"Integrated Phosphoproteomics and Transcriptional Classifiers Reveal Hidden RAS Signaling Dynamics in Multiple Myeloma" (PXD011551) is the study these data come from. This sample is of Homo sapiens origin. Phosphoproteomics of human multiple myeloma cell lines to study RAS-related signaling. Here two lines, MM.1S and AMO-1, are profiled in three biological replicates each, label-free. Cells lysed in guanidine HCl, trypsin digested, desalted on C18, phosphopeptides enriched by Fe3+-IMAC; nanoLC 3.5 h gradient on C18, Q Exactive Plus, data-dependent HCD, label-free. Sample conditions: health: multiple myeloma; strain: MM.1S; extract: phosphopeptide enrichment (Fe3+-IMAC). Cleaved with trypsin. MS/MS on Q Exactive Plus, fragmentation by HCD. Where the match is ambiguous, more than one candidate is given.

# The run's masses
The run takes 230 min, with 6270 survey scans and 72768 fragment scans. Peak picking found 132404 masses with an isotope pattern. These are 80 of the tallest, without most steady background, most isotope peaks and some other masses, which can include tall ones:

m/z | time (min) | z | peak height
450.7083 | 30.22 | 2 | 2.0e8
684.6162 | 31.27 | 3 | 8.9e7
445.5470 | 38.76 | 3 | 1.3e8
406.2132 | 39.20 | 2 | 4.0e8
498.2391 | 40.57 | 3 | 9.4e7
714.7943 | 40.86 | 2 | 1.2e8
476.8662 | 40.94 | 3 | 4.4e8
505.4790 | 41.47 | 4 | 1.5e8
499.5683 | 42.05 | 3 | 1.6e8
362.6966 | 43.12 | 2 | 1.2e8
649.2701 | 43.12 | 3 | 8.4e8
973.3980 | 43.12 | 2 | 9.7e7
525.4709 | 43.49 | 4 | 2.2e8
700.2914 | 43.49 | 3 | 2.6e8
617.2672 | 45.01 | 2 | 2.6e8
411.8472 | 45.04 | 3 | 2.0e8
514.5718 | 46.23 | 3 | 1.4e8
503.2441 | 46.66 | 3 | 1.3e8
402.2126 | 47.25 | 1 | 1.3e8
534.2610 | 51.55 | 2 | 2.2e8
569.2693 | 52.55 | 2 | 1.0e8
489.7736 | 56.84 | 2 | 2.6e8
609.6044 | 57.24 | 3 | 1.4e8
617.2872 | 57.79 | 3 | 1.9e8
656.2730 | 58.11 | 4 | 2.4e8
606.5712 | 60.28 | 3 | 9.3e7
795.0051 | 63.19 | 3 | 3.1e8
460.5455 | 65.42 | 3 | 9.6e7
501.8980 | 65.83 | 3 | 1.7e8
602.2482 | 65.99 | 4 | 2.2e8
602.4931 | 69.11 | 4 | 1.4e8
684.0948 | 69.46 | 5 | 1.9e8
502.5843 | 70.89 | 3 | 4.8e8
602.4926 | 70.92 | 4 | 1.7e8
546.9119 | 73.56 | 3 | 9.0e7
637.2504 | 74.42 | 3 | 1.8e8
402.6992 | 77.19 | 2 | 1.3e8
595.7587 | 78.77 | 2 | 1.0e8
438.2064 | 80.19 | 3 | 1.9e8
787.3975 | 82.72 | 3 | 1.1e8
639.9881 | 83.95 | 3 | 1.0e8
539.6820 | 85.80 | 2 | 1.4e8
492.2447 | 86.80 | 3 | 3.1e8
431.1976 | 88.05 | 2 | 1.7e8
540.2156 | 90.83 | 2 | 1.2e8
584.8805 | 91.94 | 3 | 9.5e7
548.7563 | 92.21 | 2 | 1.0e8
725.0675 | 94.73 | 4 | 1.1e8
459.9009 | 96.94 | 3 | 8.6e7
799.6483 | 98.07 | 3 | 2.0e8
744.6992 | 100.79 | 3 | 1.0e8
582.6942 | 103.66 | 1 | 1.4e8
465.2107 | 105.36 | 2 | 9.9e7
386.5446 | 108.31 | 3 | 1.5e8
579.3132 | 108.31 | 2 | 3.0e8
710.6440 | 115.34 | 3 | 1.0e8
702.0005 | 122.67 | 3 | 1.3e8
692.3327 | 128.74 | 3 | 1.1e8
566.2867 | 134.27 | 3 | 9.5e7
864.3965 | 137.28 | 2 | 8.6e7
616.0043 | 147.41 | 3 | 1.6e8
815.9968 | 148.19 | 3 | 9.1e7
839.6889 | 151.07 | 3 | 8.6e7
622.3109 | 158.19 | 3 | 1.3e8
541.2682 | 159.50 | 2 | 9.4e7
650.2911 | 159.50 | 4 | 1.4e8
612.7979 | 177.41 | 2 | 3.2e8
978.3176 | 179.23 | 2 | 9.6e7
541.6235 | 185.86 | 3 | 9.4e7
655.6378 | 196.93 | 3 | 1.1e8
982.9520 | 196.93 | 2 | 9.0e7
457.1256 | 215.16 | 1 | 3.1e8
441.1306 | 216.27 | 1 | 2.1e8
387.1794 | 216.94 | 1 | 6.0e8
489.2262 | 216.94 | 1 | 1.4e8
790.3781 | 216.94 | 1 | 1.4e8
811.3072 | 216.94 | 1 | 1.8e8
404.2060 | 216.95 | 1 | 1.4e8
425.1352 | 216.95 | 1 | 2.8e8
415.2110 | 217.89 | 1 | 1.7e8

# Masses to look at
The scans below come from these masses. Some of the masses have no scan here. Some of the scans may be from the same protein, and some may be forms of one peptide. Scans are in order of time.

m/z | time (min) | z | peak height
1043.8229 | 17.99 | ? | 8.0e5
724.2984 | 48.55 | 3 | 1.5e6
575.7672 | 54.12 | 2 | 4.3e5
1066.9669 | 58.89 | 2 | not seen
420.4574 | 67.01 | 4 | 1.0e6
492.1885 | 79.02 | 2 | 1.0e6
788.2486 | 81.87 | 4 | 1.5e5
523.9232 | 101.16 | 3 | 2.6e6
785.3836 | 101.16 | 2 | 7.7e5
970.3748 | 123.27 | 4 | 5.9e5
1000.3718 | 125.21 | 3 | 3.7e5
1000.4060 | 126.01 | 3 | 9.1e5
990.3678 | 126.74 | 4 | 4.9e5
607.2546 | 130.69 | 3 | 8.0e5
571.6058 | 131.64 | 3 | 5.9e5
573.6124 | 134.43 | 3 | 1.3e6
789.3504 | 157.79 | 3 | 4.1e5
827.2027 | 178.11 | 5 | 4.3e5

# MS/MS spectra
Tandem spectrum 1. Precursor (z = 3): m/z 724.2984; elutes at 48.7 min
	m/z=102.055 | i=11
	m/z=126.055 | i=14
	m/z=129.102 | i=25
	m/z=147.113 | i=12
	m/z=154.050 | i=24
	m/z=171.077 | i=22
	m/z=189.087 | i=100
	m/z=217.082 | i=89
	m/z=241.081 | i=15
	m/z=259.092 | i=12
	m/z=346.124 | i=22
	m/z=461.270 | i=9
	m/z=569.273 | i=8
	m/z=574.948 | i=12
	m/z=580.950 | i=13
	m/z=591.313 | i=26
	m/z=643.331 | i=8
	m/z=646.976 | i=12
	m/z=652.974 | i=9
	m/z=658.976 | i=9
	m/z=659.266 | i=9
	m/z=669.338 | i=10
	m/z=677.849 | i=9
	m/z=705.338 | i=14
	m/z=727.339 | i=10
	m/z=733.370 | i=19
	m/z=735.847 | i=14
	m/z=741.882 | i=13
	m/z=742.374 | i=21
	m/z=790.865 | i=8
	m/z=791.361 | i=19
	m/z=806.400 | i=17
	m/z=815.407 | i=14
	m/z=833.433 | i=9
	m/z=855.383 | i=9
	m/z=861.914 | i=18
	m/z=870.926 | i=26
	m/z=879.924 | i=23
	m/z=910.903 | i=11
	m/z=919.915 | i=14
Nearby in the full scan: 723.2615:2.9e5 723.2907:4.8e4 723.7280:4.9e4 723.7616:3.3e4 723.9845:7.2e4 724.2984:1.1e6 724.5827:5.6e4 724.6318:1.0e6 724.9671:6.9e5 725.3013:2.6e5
Top candidate: SEEEQS[Phospho]SSS[Phospho]VKKDETNVK (20%); SEEEQSS[Phospho]SS[Phospho]VKKDETNVK (15%); SEEEQS[Phospho]S[Phospho]SSVKKDETNVK (15%); SEEEQS[Phospho]SS[Phospho]SVKKDETNVK (10%); another sequence or form (40%)
Matched peaks for the first candidate:
| m/z | ion |
|---|---|
| 147.11 | y1 |
| 461.27 | y4 |
| 705.34 | y6 |
| 833.43 | y7 |
| 217.08 | b2 |
| 346.12 | b3 |
| 129.10 | y1-H2O |
| 735.85 | y13-H3PO4++ |
| 189.09 | a2 |
| 102.06 | imm. E |

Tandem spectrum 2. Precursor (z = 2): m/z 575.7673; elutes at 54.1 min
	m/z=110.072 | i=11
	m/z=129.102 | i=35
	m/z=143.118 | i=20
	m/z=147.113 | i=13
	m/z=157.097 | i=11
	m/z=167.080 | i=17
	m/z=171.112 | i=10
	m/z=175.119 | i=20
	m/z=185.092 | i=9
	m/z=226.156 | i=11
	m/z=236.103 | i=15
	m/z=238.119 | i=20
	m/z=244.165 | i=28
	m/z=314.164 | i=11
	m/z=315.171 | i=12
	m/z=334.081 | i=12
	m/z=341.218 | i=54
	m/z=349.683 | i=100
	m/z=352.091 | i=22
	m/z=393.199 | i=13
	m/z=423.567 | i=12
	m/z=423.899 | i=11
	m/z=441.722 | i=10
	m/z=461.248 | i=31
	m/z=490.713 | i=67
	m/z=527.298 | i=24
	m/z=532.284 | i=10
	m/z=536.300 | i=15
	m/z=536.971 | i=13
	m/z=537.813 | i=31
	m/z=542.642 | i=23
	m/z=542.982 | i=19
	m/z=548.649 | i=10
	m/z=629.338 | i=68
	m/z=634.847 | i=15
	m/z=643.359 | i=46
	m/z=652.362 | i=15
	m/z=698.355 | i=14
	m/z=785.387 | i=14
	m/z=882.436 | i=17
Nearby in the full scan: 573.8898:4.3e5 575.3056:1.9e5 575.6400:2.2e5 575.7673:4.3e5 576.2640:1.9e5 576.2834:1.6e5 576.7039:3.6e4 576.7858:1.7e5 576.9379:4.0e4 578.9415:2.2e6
Top candidate: AVPSS[Phospho]PAGSAAR (98%)
Matched peaks:
| m/z | ion |
|---|---|
| 175.12 | y1 |
| 461.25 | y5 |
| 532.28 | y6 |
| 629.34 | y7 |
| 315.17 | y7++ |
| 490.71 | y10++ |
| 171.11 | b2 |
| 698.36 | y8-H3PO4 |
| 349.68 | y8-H3PO4++ |
| 785.39 | y9-H3PO4 |
| 393.20 | y9-H3PO4++ |
| 882.44 | y10-H3PO4 |
| 441.72 | y10-H3PO4++ |
| 143.12 | a2 |
| 157.10 | int(PS-CO) |
| 167.08 | int(PS-H2O) |
| 185.09 | int(PS) |
| 334.08 | int(PSS[Phospho]-H2O) |
| 352.09 | int(PSS[Phospho]) |

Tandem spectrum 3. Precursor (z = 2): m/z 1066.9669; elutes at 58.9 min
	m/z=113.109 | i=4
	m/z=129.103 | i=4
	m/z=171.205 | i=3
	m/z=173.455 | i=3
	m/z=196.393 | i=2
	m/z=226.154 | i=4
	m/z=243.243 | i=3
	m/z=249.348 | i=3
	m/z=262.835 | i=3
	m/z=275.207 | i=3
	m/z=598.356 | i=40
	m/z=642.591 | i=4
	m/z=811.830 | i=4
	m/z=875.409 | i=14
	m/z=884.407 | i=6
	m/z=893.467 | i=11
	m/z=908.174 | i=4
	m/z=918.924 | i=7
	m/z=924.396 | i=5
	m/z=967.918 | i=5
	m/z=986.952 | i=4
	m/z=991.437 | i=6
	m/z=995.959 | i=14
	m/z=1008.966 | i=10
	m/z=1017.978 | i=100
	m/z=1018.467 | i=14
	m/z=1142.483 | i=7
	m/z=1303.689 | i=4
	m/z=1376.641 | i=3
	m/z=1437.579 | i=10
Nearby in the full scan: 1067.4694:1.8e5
Top candidate: TPSPKEEDEEPES[Phospho]PPEKK (90%)
Matched peaks:
| m/z | ion |
|---|---|
| 275.21 | y2 |
| 598.36 | y5 |
| 991.44 | y8 |
| 811.83 | y13++ |
| 924.40 | y15++ |
| 967.92 | y16++ |
| 884.41 | b8 |
| 1142.48 | b10 |
| 129.10 | y1-H2O |
| 893.47 | y8-H3PO4 |
| 875.41 | y15-H3PO4++ |
| 918.92 | y16-H3PO4++ |
| 1437.58 | b13-H3PO4 |
| 1017.98 | precursor-H3PO4++ |
| 226.15 | int(PK) |

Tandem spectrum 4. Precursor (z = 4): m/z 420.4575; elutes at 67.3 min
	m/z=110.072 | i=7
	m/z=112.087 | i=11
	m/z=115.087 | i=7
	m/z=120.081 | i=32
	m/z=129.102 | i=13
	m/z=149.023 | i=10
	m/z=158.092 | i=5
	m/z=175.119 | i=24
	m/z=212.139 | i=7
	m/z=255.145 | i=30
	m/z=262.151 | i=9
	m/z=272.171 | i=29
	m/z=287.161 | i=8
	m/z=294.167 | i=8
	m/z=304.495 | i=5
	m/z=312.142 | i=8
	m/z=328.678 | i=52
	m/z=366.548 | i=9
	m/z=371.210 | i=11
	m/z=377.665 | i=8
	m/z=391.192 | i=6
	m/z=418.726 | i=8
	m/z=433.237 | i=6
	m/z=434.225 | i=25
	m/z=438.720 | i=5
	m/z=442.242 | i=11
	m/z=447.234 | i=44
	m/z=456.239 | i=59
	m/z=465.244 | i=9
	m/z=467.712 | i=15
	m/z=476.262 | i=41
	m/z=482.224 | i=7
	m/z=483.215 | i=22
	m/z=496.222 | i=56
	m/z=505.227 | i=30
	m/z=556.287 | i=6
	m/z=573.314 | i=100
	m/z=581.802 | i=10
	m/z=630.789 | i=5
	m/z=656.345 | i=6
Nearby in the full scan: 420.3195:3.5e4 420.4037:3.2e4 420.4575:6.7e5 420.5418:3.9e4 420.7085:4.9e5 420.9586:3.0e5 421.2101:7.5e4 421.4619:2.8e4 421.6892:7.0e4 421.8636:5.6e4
Top candidate: RHRHS[Phospho]PTGPPGFPR (99%)
Matched peaks:
| m/z | ion |
|---|---|
| 175.12 | y1 |
| 272.17 | y2 |
| 476.26 | y4 |
| 573.31 | y5 |
| 287.16 | y5++ |
| 294.17 | b2 |
| 377.67 | b5++ |
| 505.23 | b8++ |
| 630.79 | b11++ |
| 158.09 | y1-NH3 |
| 255.15 | y2-NH3 |
| 556.29 | y5-NH3 |
| 433.24 | b3-NH3 |
| 656.35 | b5-H3PO4 |
| 328.68 | b5-H3PO4++ |
| 467.71 | b7-H2O++ |
| 456.24 | b8-H3PO4++ |
| 496.22 | b8-H2O++ |
| 581.80 | b11-H3PO4++ |
| 110.07 | imm. H |
| 112.09 | imm. R-NH3 |
| 120.08 | imm. F |

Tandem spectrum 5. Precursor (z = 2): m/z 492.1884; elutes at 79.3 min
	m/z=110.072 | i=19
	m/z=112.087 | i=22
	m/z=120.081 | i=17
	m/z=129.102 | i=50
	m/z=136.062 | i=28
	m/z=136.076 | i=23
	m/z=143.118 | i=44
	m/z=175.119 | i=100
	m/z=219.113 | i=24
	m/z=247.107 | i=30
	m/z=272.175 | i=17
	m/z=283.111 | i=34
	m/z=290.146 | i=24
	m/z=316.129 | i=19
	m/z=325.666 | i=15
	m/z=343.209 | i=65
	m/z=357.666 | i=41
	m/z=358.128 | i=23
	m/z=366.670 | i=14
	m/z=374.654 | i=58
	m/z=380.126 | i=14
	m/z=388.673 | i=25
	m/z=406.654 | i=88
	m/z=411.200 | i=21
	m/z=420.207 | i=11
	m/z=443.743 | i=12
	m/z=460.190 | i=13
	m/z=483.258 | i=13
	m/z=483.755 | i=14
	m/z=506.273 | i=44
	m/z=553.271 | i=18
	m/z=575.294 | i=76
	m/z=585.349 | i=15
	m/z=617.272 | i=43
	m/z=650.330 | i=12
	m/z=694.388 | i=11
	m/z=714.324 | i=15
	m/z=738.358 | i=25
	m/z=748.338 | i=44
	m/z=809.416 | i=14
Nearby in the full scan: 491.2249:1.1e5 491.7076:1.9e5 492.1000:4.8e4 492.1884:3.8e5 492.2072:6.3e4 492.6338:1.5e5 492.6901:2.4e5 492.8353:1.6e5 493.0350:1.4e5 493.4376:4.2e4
Top candidate: M[Oxidation]YS[Phospho]YPAR (99%)
Matched peaks:
| m/z | ion |
|---|---|
| 175.12 | y1 |
| 343.21 | y3 |
| 506.27 | y4 |
| 575.29 | y5-H3PO4 |
| 738.36 | y6-H3PO4 |
| 247.11 | b2-CH4SO |
| 380.13 | b3-H3PO4 |
| 283.11 | a2 |
| 460.19 | precursor-CH4SO++ |
| 112.09 | imm. R-NH3 |
| 136.08 | imm. Y |

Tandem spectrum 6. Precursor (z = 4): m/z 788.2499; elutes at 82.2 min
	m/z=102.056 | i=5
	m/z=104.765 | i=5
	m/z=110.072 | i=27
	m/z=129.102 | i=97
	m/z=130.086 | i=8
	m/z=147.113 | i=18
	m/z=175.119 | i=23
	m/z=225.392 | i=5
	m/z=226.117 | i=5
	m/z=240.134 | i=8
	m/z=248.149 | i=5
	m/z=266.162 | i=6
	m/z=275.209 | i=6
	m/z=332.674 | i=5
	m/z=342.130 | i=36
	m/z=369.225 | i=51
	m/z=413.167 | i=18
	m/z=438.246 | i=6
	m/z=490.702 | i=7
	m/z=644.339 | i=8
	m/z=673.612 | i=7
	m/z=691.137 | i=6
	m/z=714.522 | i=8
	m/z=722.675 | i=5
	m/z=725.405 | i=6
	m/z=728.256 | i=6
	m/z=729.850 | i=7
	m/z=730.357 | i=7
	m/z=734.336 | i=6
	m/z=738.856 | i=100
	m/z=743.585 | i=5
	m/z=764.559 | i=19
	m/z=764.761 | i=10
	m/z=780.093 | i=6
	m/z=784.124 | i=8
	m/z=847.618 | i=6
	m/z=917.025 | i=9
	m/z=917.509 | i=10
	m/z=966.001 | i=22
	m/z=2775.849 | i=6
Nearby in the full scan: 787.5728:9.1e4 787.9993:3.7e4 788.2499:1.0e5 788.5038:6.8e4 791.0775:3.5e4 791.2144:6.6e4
Top candidate: none found

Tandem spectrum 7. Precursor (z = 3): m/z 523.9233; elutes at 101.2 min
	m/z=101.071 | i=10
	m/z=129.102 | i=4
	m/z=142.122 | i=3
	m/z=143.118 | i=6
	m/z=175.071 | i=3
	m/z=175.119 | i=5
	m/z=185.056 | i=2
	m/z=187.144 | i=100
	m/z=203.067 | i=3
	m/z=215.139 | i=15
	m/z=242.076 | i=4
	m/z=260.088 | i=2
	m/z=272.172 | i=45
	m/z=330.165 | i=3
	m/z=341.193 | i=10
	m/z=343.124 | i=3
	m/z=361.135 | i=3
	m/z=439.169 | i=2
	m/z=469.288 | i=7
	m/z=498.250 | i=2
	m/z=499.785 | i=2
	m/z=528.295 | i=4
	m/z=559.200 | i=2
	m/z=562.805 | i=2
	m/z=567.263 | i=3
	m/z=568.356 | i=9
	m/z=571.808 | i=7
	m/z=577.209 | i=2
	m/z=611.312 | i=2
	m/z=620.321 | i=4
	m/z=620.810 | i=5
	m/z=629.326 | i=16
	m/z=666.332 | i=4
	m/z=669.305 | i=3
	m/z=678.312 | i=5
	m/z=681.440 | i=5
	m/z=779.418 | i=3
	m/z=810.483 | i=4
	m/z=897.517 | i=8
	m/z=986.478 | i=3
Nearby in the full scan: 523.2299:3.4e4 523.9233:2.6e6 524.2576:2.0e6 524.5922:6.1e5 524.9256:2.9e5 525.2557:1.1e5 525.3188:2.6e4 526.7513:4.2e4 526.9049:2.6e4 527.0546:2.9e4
Top candidate: TLDSGTSEIVKS[Phospho]PR (99%)
Matched peaks:
| m/z | ion |
|---|---|
| 175.12 | y1 |
| 272.17 | y2 |
| 439.17 | y3 |
| 567.26 | y4 |
| 666.33 | y5 |
| 779.42 | y6 |
| 498.25 | y8++ |
| 678.31 | y12++ |
| 215.14 | b2 |
| 330.17 | b3 |
| 341.19 | y3-H3PO4 |
| 469.29 | y4-H3PO4 |
| 568.36 | y5-H3PO4 |
| 681.44 | y6-H3PO4 |
| 810.48 | y7-H3PO4 |
| 897.52 | y8-H3PO4 |
| 499.79 | y9-H3PO4++ |
| 528.30 | y10-H3PO4++ |
| 571.81 | y11-H3PO4++ |
| 629.33 | y12-H3PO4++ |
| 669.31 | y12-H2O++ |
| 187.14 | a2 |
| 175.07 | int(DS-CO) |
| 185.06 | int(DS-H2O) |
| 203.07 | int(DS) |
| 242.08 | int(DSG-H2O) |
| 260.09 | int(DSG) |
| 361.14 | int(DSGT) |

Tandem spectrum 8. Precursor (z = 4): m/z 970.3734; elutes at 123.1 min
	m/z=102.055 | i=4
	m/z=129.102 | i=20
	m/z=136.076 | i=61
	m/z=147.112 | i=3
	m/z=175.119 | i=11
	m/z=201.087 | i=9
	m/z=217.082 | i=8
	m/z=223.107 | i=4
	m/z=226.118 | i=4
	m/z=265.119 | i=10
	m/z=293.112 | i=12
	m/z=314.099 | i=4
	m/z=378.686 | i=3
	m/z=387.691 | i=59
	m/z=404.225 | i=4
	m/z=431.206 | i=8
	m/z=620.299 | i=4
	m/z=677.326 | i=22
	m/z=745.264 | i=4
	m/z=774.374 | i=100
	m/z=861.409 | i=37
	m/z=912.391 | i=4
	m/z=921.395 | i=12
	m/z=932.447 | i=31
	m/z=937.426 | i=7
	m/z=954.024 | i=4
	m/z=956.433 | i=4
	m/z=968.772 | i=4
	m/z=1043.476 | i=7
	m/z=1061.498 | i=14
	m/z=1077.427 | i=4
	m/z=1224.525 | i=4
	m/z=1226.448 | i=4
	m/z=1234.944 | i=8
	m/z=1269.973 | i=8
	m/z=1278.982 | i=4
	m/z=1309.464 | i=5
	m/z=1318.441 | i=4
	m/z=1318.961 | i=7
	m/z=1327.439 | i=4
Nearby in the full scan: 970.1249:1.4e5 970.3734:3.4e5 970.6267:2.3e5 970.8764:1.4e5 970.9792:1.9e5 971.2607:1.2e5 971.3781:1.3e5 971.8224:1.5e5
Top candidate: EYGS[Phospho]QEGKHDYDDSSEEQSAEDSYEASPGSETQR via the M+1 peak (45%); EYGSQEGKHDYDDS[Phospho]SEEQSAEDSYEASPGSETQR via the M+1 peak (15%); EYGSQEGKHDYDDSS[Phospho]EEQSAEDSYEASPGSETQR via the M+1 peak (10%); EYGSQEGKHDYDDSSEEQS[Phospho]AEDSYEASPGSETQR via the M+1 peak (10%); another sequence or form (20%)
Matched peaks for the first candidate:
| m/z | ion |
|---|---|
| 175.12 | y1 |
| 404.23 | y3 |
| 620.30 | y5 |
| 677.33 | y6 |
| 774.37 | y7 |
| 387.69 | y7++ |
| 861.41 | y8 |
| 431.21 | y8++ |
| 932.45 | y9 |
| 1061.50 | y10 |
| 921.40 | y17++ |
| 293.11 | b2 |
| 745.26 | b12++ |
| 1226.45 | b21++ |
| 378.69 | y7-H2O++ |
| 1043.48 | y10-H2O |
| 912.39 | y17-H2O++ |
| 1077.43 | b19-H3PO4++ |
| 1318.96 | b23-NH3++ |
| 102.06 | a1 |
| 265.12 | a2 |
| 201.09 | int(AE) |
| 217.08 | int(SE) |
| 136.08 | imm. Y |

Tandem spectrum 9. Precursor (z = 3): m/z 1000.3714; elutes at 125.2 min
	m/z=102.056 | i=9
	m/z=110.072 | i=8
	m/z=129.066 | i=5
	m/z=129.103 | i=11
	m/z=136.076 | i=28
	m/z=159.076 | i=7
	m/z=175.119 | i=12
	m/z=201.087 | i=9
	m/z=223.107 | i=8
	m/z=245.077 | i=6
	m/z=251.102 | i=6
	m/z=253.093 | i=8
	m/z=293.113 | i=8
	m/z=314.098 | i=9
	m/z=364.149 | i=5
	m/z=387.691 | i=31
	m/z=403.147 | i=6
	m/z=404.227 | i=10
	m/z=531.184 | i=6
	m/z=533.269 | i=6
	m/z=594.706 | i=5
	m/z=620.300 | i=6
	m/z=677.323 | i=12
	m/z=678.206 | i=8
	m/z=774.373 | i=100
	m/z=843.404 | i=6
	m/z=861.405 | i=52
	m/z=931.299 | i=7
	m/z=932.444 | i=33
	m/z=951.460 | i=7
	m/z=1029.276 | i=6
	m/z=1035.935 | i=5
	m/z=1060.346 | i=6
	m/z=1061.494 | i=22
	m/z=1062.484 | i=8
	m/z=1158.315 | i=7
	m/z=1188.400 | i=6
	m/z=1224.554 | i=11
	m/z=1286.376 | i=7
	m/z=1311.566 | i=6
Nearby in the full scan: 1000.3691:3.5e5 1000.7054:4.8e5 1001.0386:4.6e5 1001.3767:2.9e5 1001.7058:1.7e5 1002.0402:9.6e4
Top candidate: HDYDDS[Phospho]SEEQSAEDSYEASPGSETQR (60%); HDYDDSS[Phospho]EEQSAEDSYEASPGSETQR (40%)
Matched peaks for the first candidate:
| m/z | ion |
|---|---|
| 175.12 | y1 |
| 404.23 | y3 |
| 533.27 | y4 |
| 620.30 | y5 |
| 677.32 | y6 |
| 774.37 | y7 |
| 387.69 | y7++ |
| 861.41 | y8 |
| 932.44 | y9 |
| 1061.49 | y10 |
| 1224.55 | y11 |
| 1311.57 | y12 |
| 253.09 | b2 |
| 531.18 | b4 |
| 1029.28 | b8 |
| 1158.32 | b9 |
| 1286.38 | b10 |
| 843.40 | y8-H2O |
| 931.30 | b8-H3PO4 |
| 1060.35 | b9-H3PO4 |
| 1188.40 | b10-H3PO4 |
| 594.71 | b10-H3PO4++ |
| 678.21 | b11-H2O++ |
| 159.08 | int(SA) |
| 201.09 | int(AE) |
| 223.11 | int(SY-CO) |
| 245.08 | int(ED) |
| 251.10 | int(SY) |
| 293.11 | int(YE) |
| 364.15 | int(YEA) |
| 403.15 | int(SAED) |
| 102.06 | imm. E |
| 110.07 | imm. H |
| 136.08 | imm. Y |

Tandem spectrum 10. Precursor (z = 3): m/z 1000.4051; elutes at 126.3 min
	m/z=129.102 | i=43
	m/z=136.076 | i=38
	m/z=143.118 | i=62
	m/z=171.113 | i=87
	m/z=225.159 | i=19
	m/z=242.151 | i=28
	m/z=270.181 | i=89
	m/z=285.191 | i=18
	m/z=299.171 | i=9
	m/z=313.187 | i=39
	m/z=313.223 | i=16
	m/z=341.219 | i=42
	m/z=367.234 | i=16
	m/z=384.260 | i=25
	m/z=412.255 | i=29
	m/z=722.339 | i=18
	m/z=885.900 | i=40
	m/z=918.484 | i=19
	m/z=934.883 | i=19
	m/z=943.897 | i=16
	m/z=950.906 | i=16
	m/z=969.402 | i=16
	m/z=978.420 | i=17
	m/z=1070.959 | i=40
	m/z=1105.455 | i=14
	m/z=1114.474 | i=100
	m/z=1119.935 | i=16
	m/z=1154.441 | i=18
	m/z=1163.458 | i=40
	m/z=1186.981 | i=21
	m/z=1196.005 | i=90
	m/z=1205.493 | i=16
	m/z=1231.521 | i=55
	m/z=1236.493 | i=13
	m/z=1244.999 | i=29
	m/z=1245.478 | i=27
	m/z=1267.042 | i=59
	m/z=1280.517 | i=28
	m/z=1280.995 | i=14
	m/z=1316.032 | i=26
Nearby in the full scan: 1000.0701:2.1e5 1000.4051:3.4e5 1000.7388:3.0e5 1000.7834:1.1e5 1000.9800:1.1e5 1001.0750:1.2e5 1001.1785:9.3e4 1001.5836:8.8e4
Top candidate: GLVAAYSGES[Phospho]DS[Phospho]EEEQERGGPEREEK via the M+1 peak (75%); GLVAAYS[Phospho]GESDS[Phospho]EEEQERGGPEREEK via the M+1 peak (15%)
Matched peaks for the first candidate:
| m/z | ion |
|---|---|
| 722.34 | y12++ |
| 934.88 | y15++ |
| 171.11 | b2 |
| 270.18 | b3 |
| 341.22 | b4 |
| 412.26 | b5 |
| 129.10 | y1-H2O |
| 885.90 | y15-H3PO4++ |
| 1119.94 | y19-H3PO4++ |
| 1163.46 | y20-H3PO4++ |
| 1245.00 | y21-H3PO4++ |
| 1280.52 | y22-H3PO4++ |
| 1316.03 | y23-H3PO4++ |
| 143.12 | a2 |
| 313.22 | a4 |
| 384.26 | a5 |
| 242.15 | int(VAA) |
| 136.08 | imm. Y |

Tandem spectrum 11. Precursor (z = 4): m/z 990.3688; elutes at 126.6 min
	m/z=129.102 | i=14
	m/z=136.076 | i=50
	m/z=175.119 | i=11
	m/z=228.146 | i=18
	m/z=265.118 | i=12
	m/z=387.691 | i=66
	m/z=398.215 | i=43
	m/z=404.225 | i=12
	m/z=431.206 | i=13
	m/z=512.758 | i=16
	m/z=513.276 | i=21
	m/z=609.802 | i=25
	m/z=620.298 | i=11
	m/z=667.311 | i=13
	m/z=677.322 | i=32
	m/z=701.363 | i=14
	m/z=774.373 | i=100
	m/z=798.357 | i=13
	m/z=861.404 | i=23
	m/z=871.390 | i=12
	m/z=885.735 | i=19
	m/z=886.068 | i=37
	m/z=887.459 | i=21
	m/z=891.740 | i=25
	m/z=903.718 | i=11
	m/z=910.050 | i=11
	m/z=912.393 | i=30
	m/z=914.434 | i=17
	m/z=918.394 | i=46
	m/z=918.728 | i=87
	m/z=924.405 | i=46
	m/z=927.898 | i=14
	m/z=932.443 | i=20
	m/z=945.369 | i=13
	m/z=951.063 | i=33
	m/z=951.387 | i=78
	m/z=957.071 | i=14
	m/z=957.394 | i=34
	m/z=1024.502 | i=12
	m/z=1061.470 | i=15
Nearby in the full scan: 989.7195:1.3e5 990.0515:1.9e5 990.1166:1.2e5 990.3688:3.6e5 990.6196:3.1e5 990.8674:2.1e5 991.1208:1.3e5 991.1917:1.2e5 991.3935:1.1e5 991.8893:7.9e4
Top candidate: EYGS[Phospho]QEGKHDYDDSSEEQS[Phospho]AEDSYEASPGSETQR via the M+1 peak (10%); EYGS[Phospho]QEGKHDYDDSSEEQSAEDS[Phospho]YEASPGSETQR via the M+1 peak (10%); EYGSQEGKHDYDDS[Phospho]SEEQS[Phospho]AEDSYEASPGSETQR via the M+1 peak (5%); EYGSQEGKHDYDDSS[Phospho]EEQS[Phospho]AEDSYEASPGSETQR via the M+1 peak (5%); another sequence or form (70%)
Matched peaks for the first candidate:
| m/z | ion |
|---|---|
| 175.12 | y1 |
| 404.23 | y3 |
| 620.30 | y5 |
| 677.32 | y6 |
| 774.37 | y7 |
| 387.69 | y7++ |
| 861.40 | y8 |
| 431.21 | y8++ |
| 932.44 | y9 |
| 914.43 | y9-H2O |
| 912.39 | y17-H3PO4++ |
| 265.12 | a2 |
| 136.08 | imm. Y |

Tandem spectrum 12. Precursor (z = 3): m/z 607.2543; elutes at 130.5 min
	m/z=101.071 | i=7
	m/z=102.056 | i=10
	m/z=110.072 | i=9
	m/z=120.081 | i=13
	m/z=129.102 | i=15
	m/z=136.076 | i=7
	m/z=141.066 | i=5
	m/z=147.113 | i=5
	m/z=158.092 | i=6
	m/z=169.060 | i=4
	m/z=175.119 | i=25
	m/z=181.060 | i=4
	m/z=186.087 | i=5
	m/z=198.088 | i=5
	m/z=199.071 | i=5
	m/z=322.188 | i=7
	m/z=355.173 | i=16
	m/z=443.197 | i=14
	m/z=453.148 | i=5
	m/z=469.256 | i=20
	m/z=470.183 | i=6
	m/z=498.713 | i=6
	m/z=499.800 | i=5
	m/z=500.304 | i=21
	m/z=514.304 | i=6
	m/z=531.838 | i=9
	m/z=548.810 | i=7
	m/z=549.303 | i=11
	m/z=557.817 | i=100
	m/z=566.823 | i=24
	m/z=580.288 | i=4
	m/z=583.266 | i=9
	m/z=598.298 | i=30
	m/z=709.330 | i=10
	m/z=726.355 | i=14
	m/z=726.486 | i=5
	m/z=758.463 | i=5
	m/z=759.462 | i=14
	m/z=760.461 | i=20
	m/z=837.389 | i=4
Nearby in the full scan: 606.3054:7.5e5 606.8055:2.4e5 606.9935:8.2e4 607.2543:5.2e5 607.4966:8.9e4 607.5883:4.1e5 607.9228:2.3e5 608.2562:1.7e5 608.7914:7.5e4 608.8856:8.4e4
Top candidate: ANM[Oxidation]HIS[Phospho]ESQQEFFR (55%); ANM[Oxidation]HISES[Phospho]QQEFFR (45%)
Matched peaks for the first candidate:
| m/z | ion |
|---|---|
| 175.12 | y1 |
| 322.19 | y2 |
| 469.26 | y3 |
| 598.30 | y4 |
| 726.36 | y5 |
| 186.09 | b2 |
| 470.18 | b4 |
| 583.27 | b5 |
| 580.29 | y4-H2O |
| 709.33 | y5-NH3 |
| 355.17 | y5-NH3++ |
| 837.39 | y6-NH3 |
| 169.06 | b2-NH3 |
| 498.71 | b9-H3PO4++ |
| 158.09 | a2 |
| 101.07 | imm. Q |
| 102.06 | imm. E |
| 110.07 | imm. H |
| 120.08 | imm. F |

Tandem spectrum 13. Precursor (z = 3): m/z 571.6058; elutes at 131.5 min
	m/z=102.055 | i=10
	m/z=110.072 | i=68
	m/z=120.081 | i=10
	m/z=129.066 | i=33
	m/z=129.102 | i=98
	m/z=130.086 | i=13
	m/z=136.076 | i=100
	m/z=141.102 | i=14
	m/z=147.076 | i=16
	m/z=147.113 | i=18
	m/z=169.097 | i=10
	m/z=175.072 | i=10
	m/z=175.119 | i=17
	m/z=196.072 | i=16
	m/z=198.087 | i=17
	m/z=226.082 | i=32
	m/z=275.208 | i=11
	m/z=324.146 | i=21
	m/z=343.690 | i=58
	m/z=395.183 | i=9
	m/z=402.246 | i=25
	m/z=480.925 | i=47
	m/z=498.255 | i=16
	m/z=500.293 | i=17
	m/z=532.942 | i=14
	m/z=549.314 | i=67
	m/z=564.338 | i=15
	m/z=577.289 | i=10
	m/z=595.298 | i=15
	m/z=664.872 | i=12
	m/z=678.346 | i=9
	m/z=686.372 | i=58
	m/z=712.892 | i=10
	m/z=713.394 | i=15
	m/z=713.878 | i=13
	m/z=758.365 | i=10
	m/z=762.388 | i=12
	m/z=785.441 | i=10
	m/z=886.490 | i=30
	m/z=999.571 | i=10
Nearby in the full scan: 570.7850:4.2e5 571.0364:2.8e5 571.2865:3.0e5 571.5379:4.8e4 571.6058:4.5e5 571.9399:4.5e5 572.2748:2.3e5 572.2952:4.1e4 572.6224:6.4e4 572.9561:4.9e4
Top candidate: SSS[Phospho]EDKITVHFINR (80%); S[Phospho]SSEDKITVHFINR (10%); SS[Phospho]SEDKITVHFINR (10%)
Matched peaks for the first candidate:
| m/z | ion |
|---|---|
| 175.12 | y1 |
| 402.25 | y3 |
| 549.31 | y4 |
| 686.37 | y5 |
| 343.69 | y5++ |
| 785.44 | y6 |
| 886.49 | y7 |
| 999.57 | y8 |
| 500.29 | y8++ |
| 564.34 | y9++ |
| 175.07 | b2 |
| 147.08 | a2 |
| 102.06 | imm. E |
| 110.07 | imm. H |
| 120.08 | imm. F |

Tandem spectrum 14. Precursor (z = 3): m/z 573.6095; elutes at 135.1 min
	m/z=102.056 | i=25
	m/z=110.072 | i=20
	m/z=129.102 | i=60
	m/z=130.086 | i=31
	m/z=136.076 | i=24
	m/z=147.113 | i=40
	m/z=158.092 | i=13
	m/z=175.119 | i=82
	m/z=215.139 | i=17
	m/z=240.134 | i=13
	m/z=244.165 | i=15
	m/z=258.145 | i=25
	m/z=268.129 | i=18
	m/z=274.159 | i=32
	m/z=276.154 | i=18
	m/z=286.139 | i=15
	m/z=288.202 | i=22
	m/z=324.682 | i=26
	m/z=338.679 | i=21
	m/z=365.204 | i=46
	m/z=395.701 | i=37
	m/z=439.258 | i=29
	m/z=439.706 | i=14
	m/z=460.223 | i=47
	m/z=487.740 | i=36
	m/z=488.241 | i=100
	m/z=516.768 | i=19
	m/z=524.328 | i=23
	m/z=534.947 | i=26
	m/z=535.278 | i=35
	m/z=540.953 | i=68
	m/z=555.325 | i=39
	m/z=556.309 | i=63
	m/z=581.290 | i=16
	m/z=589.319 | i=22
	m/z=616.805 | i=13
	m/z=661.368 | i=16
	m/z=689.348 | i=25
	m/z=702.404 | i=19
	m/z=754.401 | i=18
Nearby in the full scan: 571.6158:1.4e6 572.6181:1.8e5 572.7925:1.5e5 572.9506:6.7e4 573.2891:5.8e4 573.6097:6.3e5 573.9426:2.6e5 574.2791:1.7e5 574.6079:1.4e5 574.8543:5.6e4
Top candidate: RAHLS[Phospho]ENELEALEK (99%)
Matched peaks:
| m/z | ion |
|---|---|
| 147.11 | y1 |
| 276.15 | y2 |
| 589.32 | y5 |
| 702.40 | y6 |
| 365.20 | b3 |
| 129.10 | y1-H2O |
| 130.09 | y1-NH3 |
| 258.15 | y2-H2O |
| 274.16 | b5-H3PO4++ |
| 338.68 | b6-H3PO4++ |
| 395.70 | b7-H3PO4++ |
| 460.22 | b8-H3PO4++ |
| 516.77 | b9-H3PO4++ |
| 581.29 | b10-H3PO4++ |
| 616.81 | b11-H3PO4++ |
| 540.95 | precursor-H3PO4+++ |
| 102.06 | imm. E |
| 110.07 | imm. H |

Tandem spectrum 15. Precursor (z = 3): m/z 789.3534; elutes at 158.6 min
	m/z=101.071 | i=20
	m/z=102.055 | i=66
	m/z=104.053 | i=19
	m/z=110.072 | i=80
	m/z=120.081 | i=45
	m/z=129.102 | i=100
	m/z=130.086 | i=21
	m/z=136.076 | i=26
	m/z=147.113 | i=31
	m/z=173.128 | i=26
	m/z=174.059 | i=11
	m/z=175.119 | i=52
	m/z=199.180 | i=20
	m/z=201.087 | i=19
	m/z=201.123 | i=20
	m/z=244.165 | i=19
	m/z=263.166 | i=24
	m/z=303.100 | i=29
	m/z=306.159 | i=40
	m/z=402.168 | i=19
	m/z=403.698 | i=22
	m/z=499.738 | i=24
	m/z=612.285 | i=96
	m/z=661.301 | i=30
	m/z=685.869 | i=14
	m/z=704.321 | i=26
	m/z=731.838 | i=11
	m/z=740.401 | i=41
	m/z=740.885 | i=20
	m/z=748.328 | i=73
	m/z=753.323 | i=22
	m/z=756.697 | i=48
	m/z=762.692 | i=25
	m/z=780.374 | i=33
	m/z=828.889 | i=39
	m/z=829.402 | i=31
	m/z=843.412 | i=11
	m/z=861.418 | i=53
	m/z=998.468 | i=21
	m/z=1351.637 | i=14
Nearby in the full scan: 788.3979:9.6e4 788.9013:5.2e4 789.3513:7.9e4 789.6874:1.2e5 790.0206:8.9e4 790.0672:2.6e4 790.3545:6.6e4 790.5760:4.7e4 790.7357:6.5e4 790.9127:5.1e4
Top candidate: GNTRNS[Phospho]PPPYGFHLSPEEMR (80%); GNT[Phospho]RNSPPPYGFHLSPEEMR (5%)
Matched peaks for the first candidate:
| m/z | ion |
|---|---|
| 175.12 | y1 |
| 306.16 | y2 |
| 661.30 | y5 |
| 748.33 | y6 |
| 861.42 | y7 |
| 998.47 | y8 |
| 499.74 | y8++ |
| 731.84 | y12++ |
| 780.37 | y13++ |
| 828.89 | y14++ |
| 753.32 | b13++ |
| 843.41 | y7-H2O |
| 612.29 | b6-H3PO4 |
| 403.70 | b8-H3PO4++ |
| 704.32 | b13-H3PO4++ |
| 756.70 | precursor-H3PO4+++ |
| 173.13 | int(LS-CO) |
| 201.12 | int(LS) |
| 102.06 | imm. E |
| 104.05 | imm. M |
| 110.07 | imm. H |
| 120.08 | imm. F |
| 136.08 | imm. Y |

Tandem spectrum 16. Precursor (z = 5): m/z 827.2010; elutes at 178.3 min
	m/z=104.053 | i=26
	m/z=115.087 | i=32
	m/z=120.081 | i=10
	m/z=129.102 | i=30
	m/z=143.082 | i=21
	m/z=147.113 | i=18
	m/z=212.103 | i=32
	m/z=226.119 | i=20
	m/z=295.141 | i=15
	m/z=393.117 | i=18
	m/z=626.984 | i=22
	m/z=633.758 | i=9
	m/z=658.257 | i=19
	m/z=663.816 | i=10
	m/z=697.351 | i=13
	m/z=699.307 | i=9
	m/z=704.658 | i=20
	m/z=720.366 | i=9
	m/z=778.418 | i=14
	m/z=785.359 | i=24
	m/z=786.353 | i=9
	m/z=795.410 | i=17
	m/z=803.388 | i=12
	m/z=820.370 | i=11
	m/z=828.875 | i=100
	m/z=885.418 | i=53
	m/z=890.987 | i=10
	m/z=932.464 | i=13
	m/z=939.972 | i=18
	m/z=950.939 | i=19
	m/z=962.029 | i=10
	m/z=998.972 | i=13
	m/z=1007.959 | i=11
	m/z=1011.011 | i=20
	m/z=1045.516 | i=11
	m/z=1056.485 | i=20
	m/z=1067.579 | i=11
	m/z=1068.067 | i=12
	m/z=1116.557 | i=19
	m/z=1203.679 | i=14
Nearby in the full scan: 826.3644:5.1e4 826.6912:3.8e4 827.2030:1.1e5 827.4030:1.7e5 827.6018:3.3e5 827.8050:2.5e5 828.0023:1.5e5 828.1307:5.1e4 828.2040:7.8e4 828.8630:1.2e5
Top candidate: AAPQS[Phospho]PSVPKKPGPPVLSSDPNMLSNEEAGHHFEQMLK (60%); AAPQSPS[Phospho]VPKKPGPPVLSSDPNMLSNEEAGHHFEQMLK (15%); AAPQSPSVPKKPGPPVLS[Phospho]SDPNMLSNEEAGHHFEQMLK (10%); another sequence or form (15%)
Matched peaks for the first candidate:
| m/z | ion |
|---|---|
| 147.11 | y1 |
| 795.41 | y6 |
| 932.46 | y7 |
| 663.82 | y11++ |
| 785.36 | y13++ |
| 828.88 | y14++ |
| 885.42 | y15++ |
| 950.94 | y16++ |
| 1007.96 | y17++ |
| 1056.49 | y18++ |
| 704.66 | y18+++ |
| 143.08 | b2 |
| 1011.01 | b20++ |
| 1116.56 | b22++ |
| 129.10 | y1-H2O |
| 820.37 | y14-NH3++ |
| 720.37 | b8-H3PO4 |
| 962.03 | b20-H3PO4++ |
| 115.09 | a2 |
| 212.10 | int(PN) |
| 226.12 | int(PQ) |
| 393.12 | int(PQS[Phospho]) |
| 104.05 | imm. M |
| 120.08 | imm. F |

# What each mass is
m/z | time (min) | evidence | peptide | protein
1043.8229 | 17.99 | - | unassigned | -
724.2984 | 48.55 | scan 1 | SEEEQS[Phospho]SSS[Phospho]VKKDETNVK (only a guess) | HNRNPC, if the peptide is right
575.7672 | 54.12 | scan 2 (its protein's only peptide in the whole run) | AVPSS[Phospho]PAGSAAR | CCDC117 (rests on one peptide)
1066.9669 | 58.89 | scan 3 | TPSPKEEDEEPES[Phospho]PPEKK | NUCKS1
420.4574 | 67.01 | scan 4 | RHRHS[Phospho]PTGPPGFPR | RBM10
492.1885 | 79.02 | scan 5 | M[Oxidation]YS[Phospho]YPAR | HNRNPC
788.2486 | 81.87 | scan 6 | unassigned | -
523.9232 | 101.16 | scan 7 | TLDSGTSEIVKS[Phospho]PR | ESF1
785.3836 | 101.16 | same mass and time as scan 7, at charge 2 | TLDSGTSEIVKS[Phospho]PR | ESF1
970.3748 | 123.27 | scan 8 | EYGS[Phospho]QEGKHDYDDSSEEQSAEDSYEASPGSETQR via the M+1 peak (only a guess) | RBM10, if the peptide is right
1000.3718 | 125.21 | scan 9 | HDYDDS[Phospho]SEEQSAEDSYEASPGSETQR (site uncertain) | RBM10
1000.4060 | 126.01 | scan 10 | GLVAAYSGES[Phospho]DS[Phospho]EEEQERGGPEREEK via the M+1 peak (site uncertain) | RBM10
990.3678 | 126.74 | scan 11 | EYGS[Phospho]QEGKHDYDDSSEEQS[Phospho]AEDSYEASPGSETQR via the M+1 peak (only a guess) | RBM10, if the peptide is right
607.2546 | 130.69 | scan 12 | ANM[Oxidation]HIS[Phospho]ESQQEFFR (site uncertain) | C1orf21
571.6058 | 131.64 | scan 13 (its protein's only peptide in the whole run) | SSS[Phospho]EDKITVHFINR (site uncertain) | FDX1 (rests on one peptide)
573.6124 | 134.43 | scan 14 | RAHLS[Phospho]ENELEALEK | RBM10
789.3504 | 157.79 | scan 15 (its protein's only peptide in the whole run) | GNTRNS[Phospho]PPPYGFHLSPEEMR (site uncertain) | RHBDD1 (rests on one peptide)
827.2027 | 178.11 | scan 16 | AAPQS[Phospho]PSVPKKPGPPVLSSDPNMLSNEEAGHHFEQMLK (site uncertain) | NUP155

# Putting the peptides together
- Scans 4, 9, 10 and 14: 4 peptides of RNA-binding protein 10 (RBM10, P98175). These scans cover residues 55-80, 85-98, 727-752 and 793-806 of its 930 residues. Scans 8 and 11 may belong here too.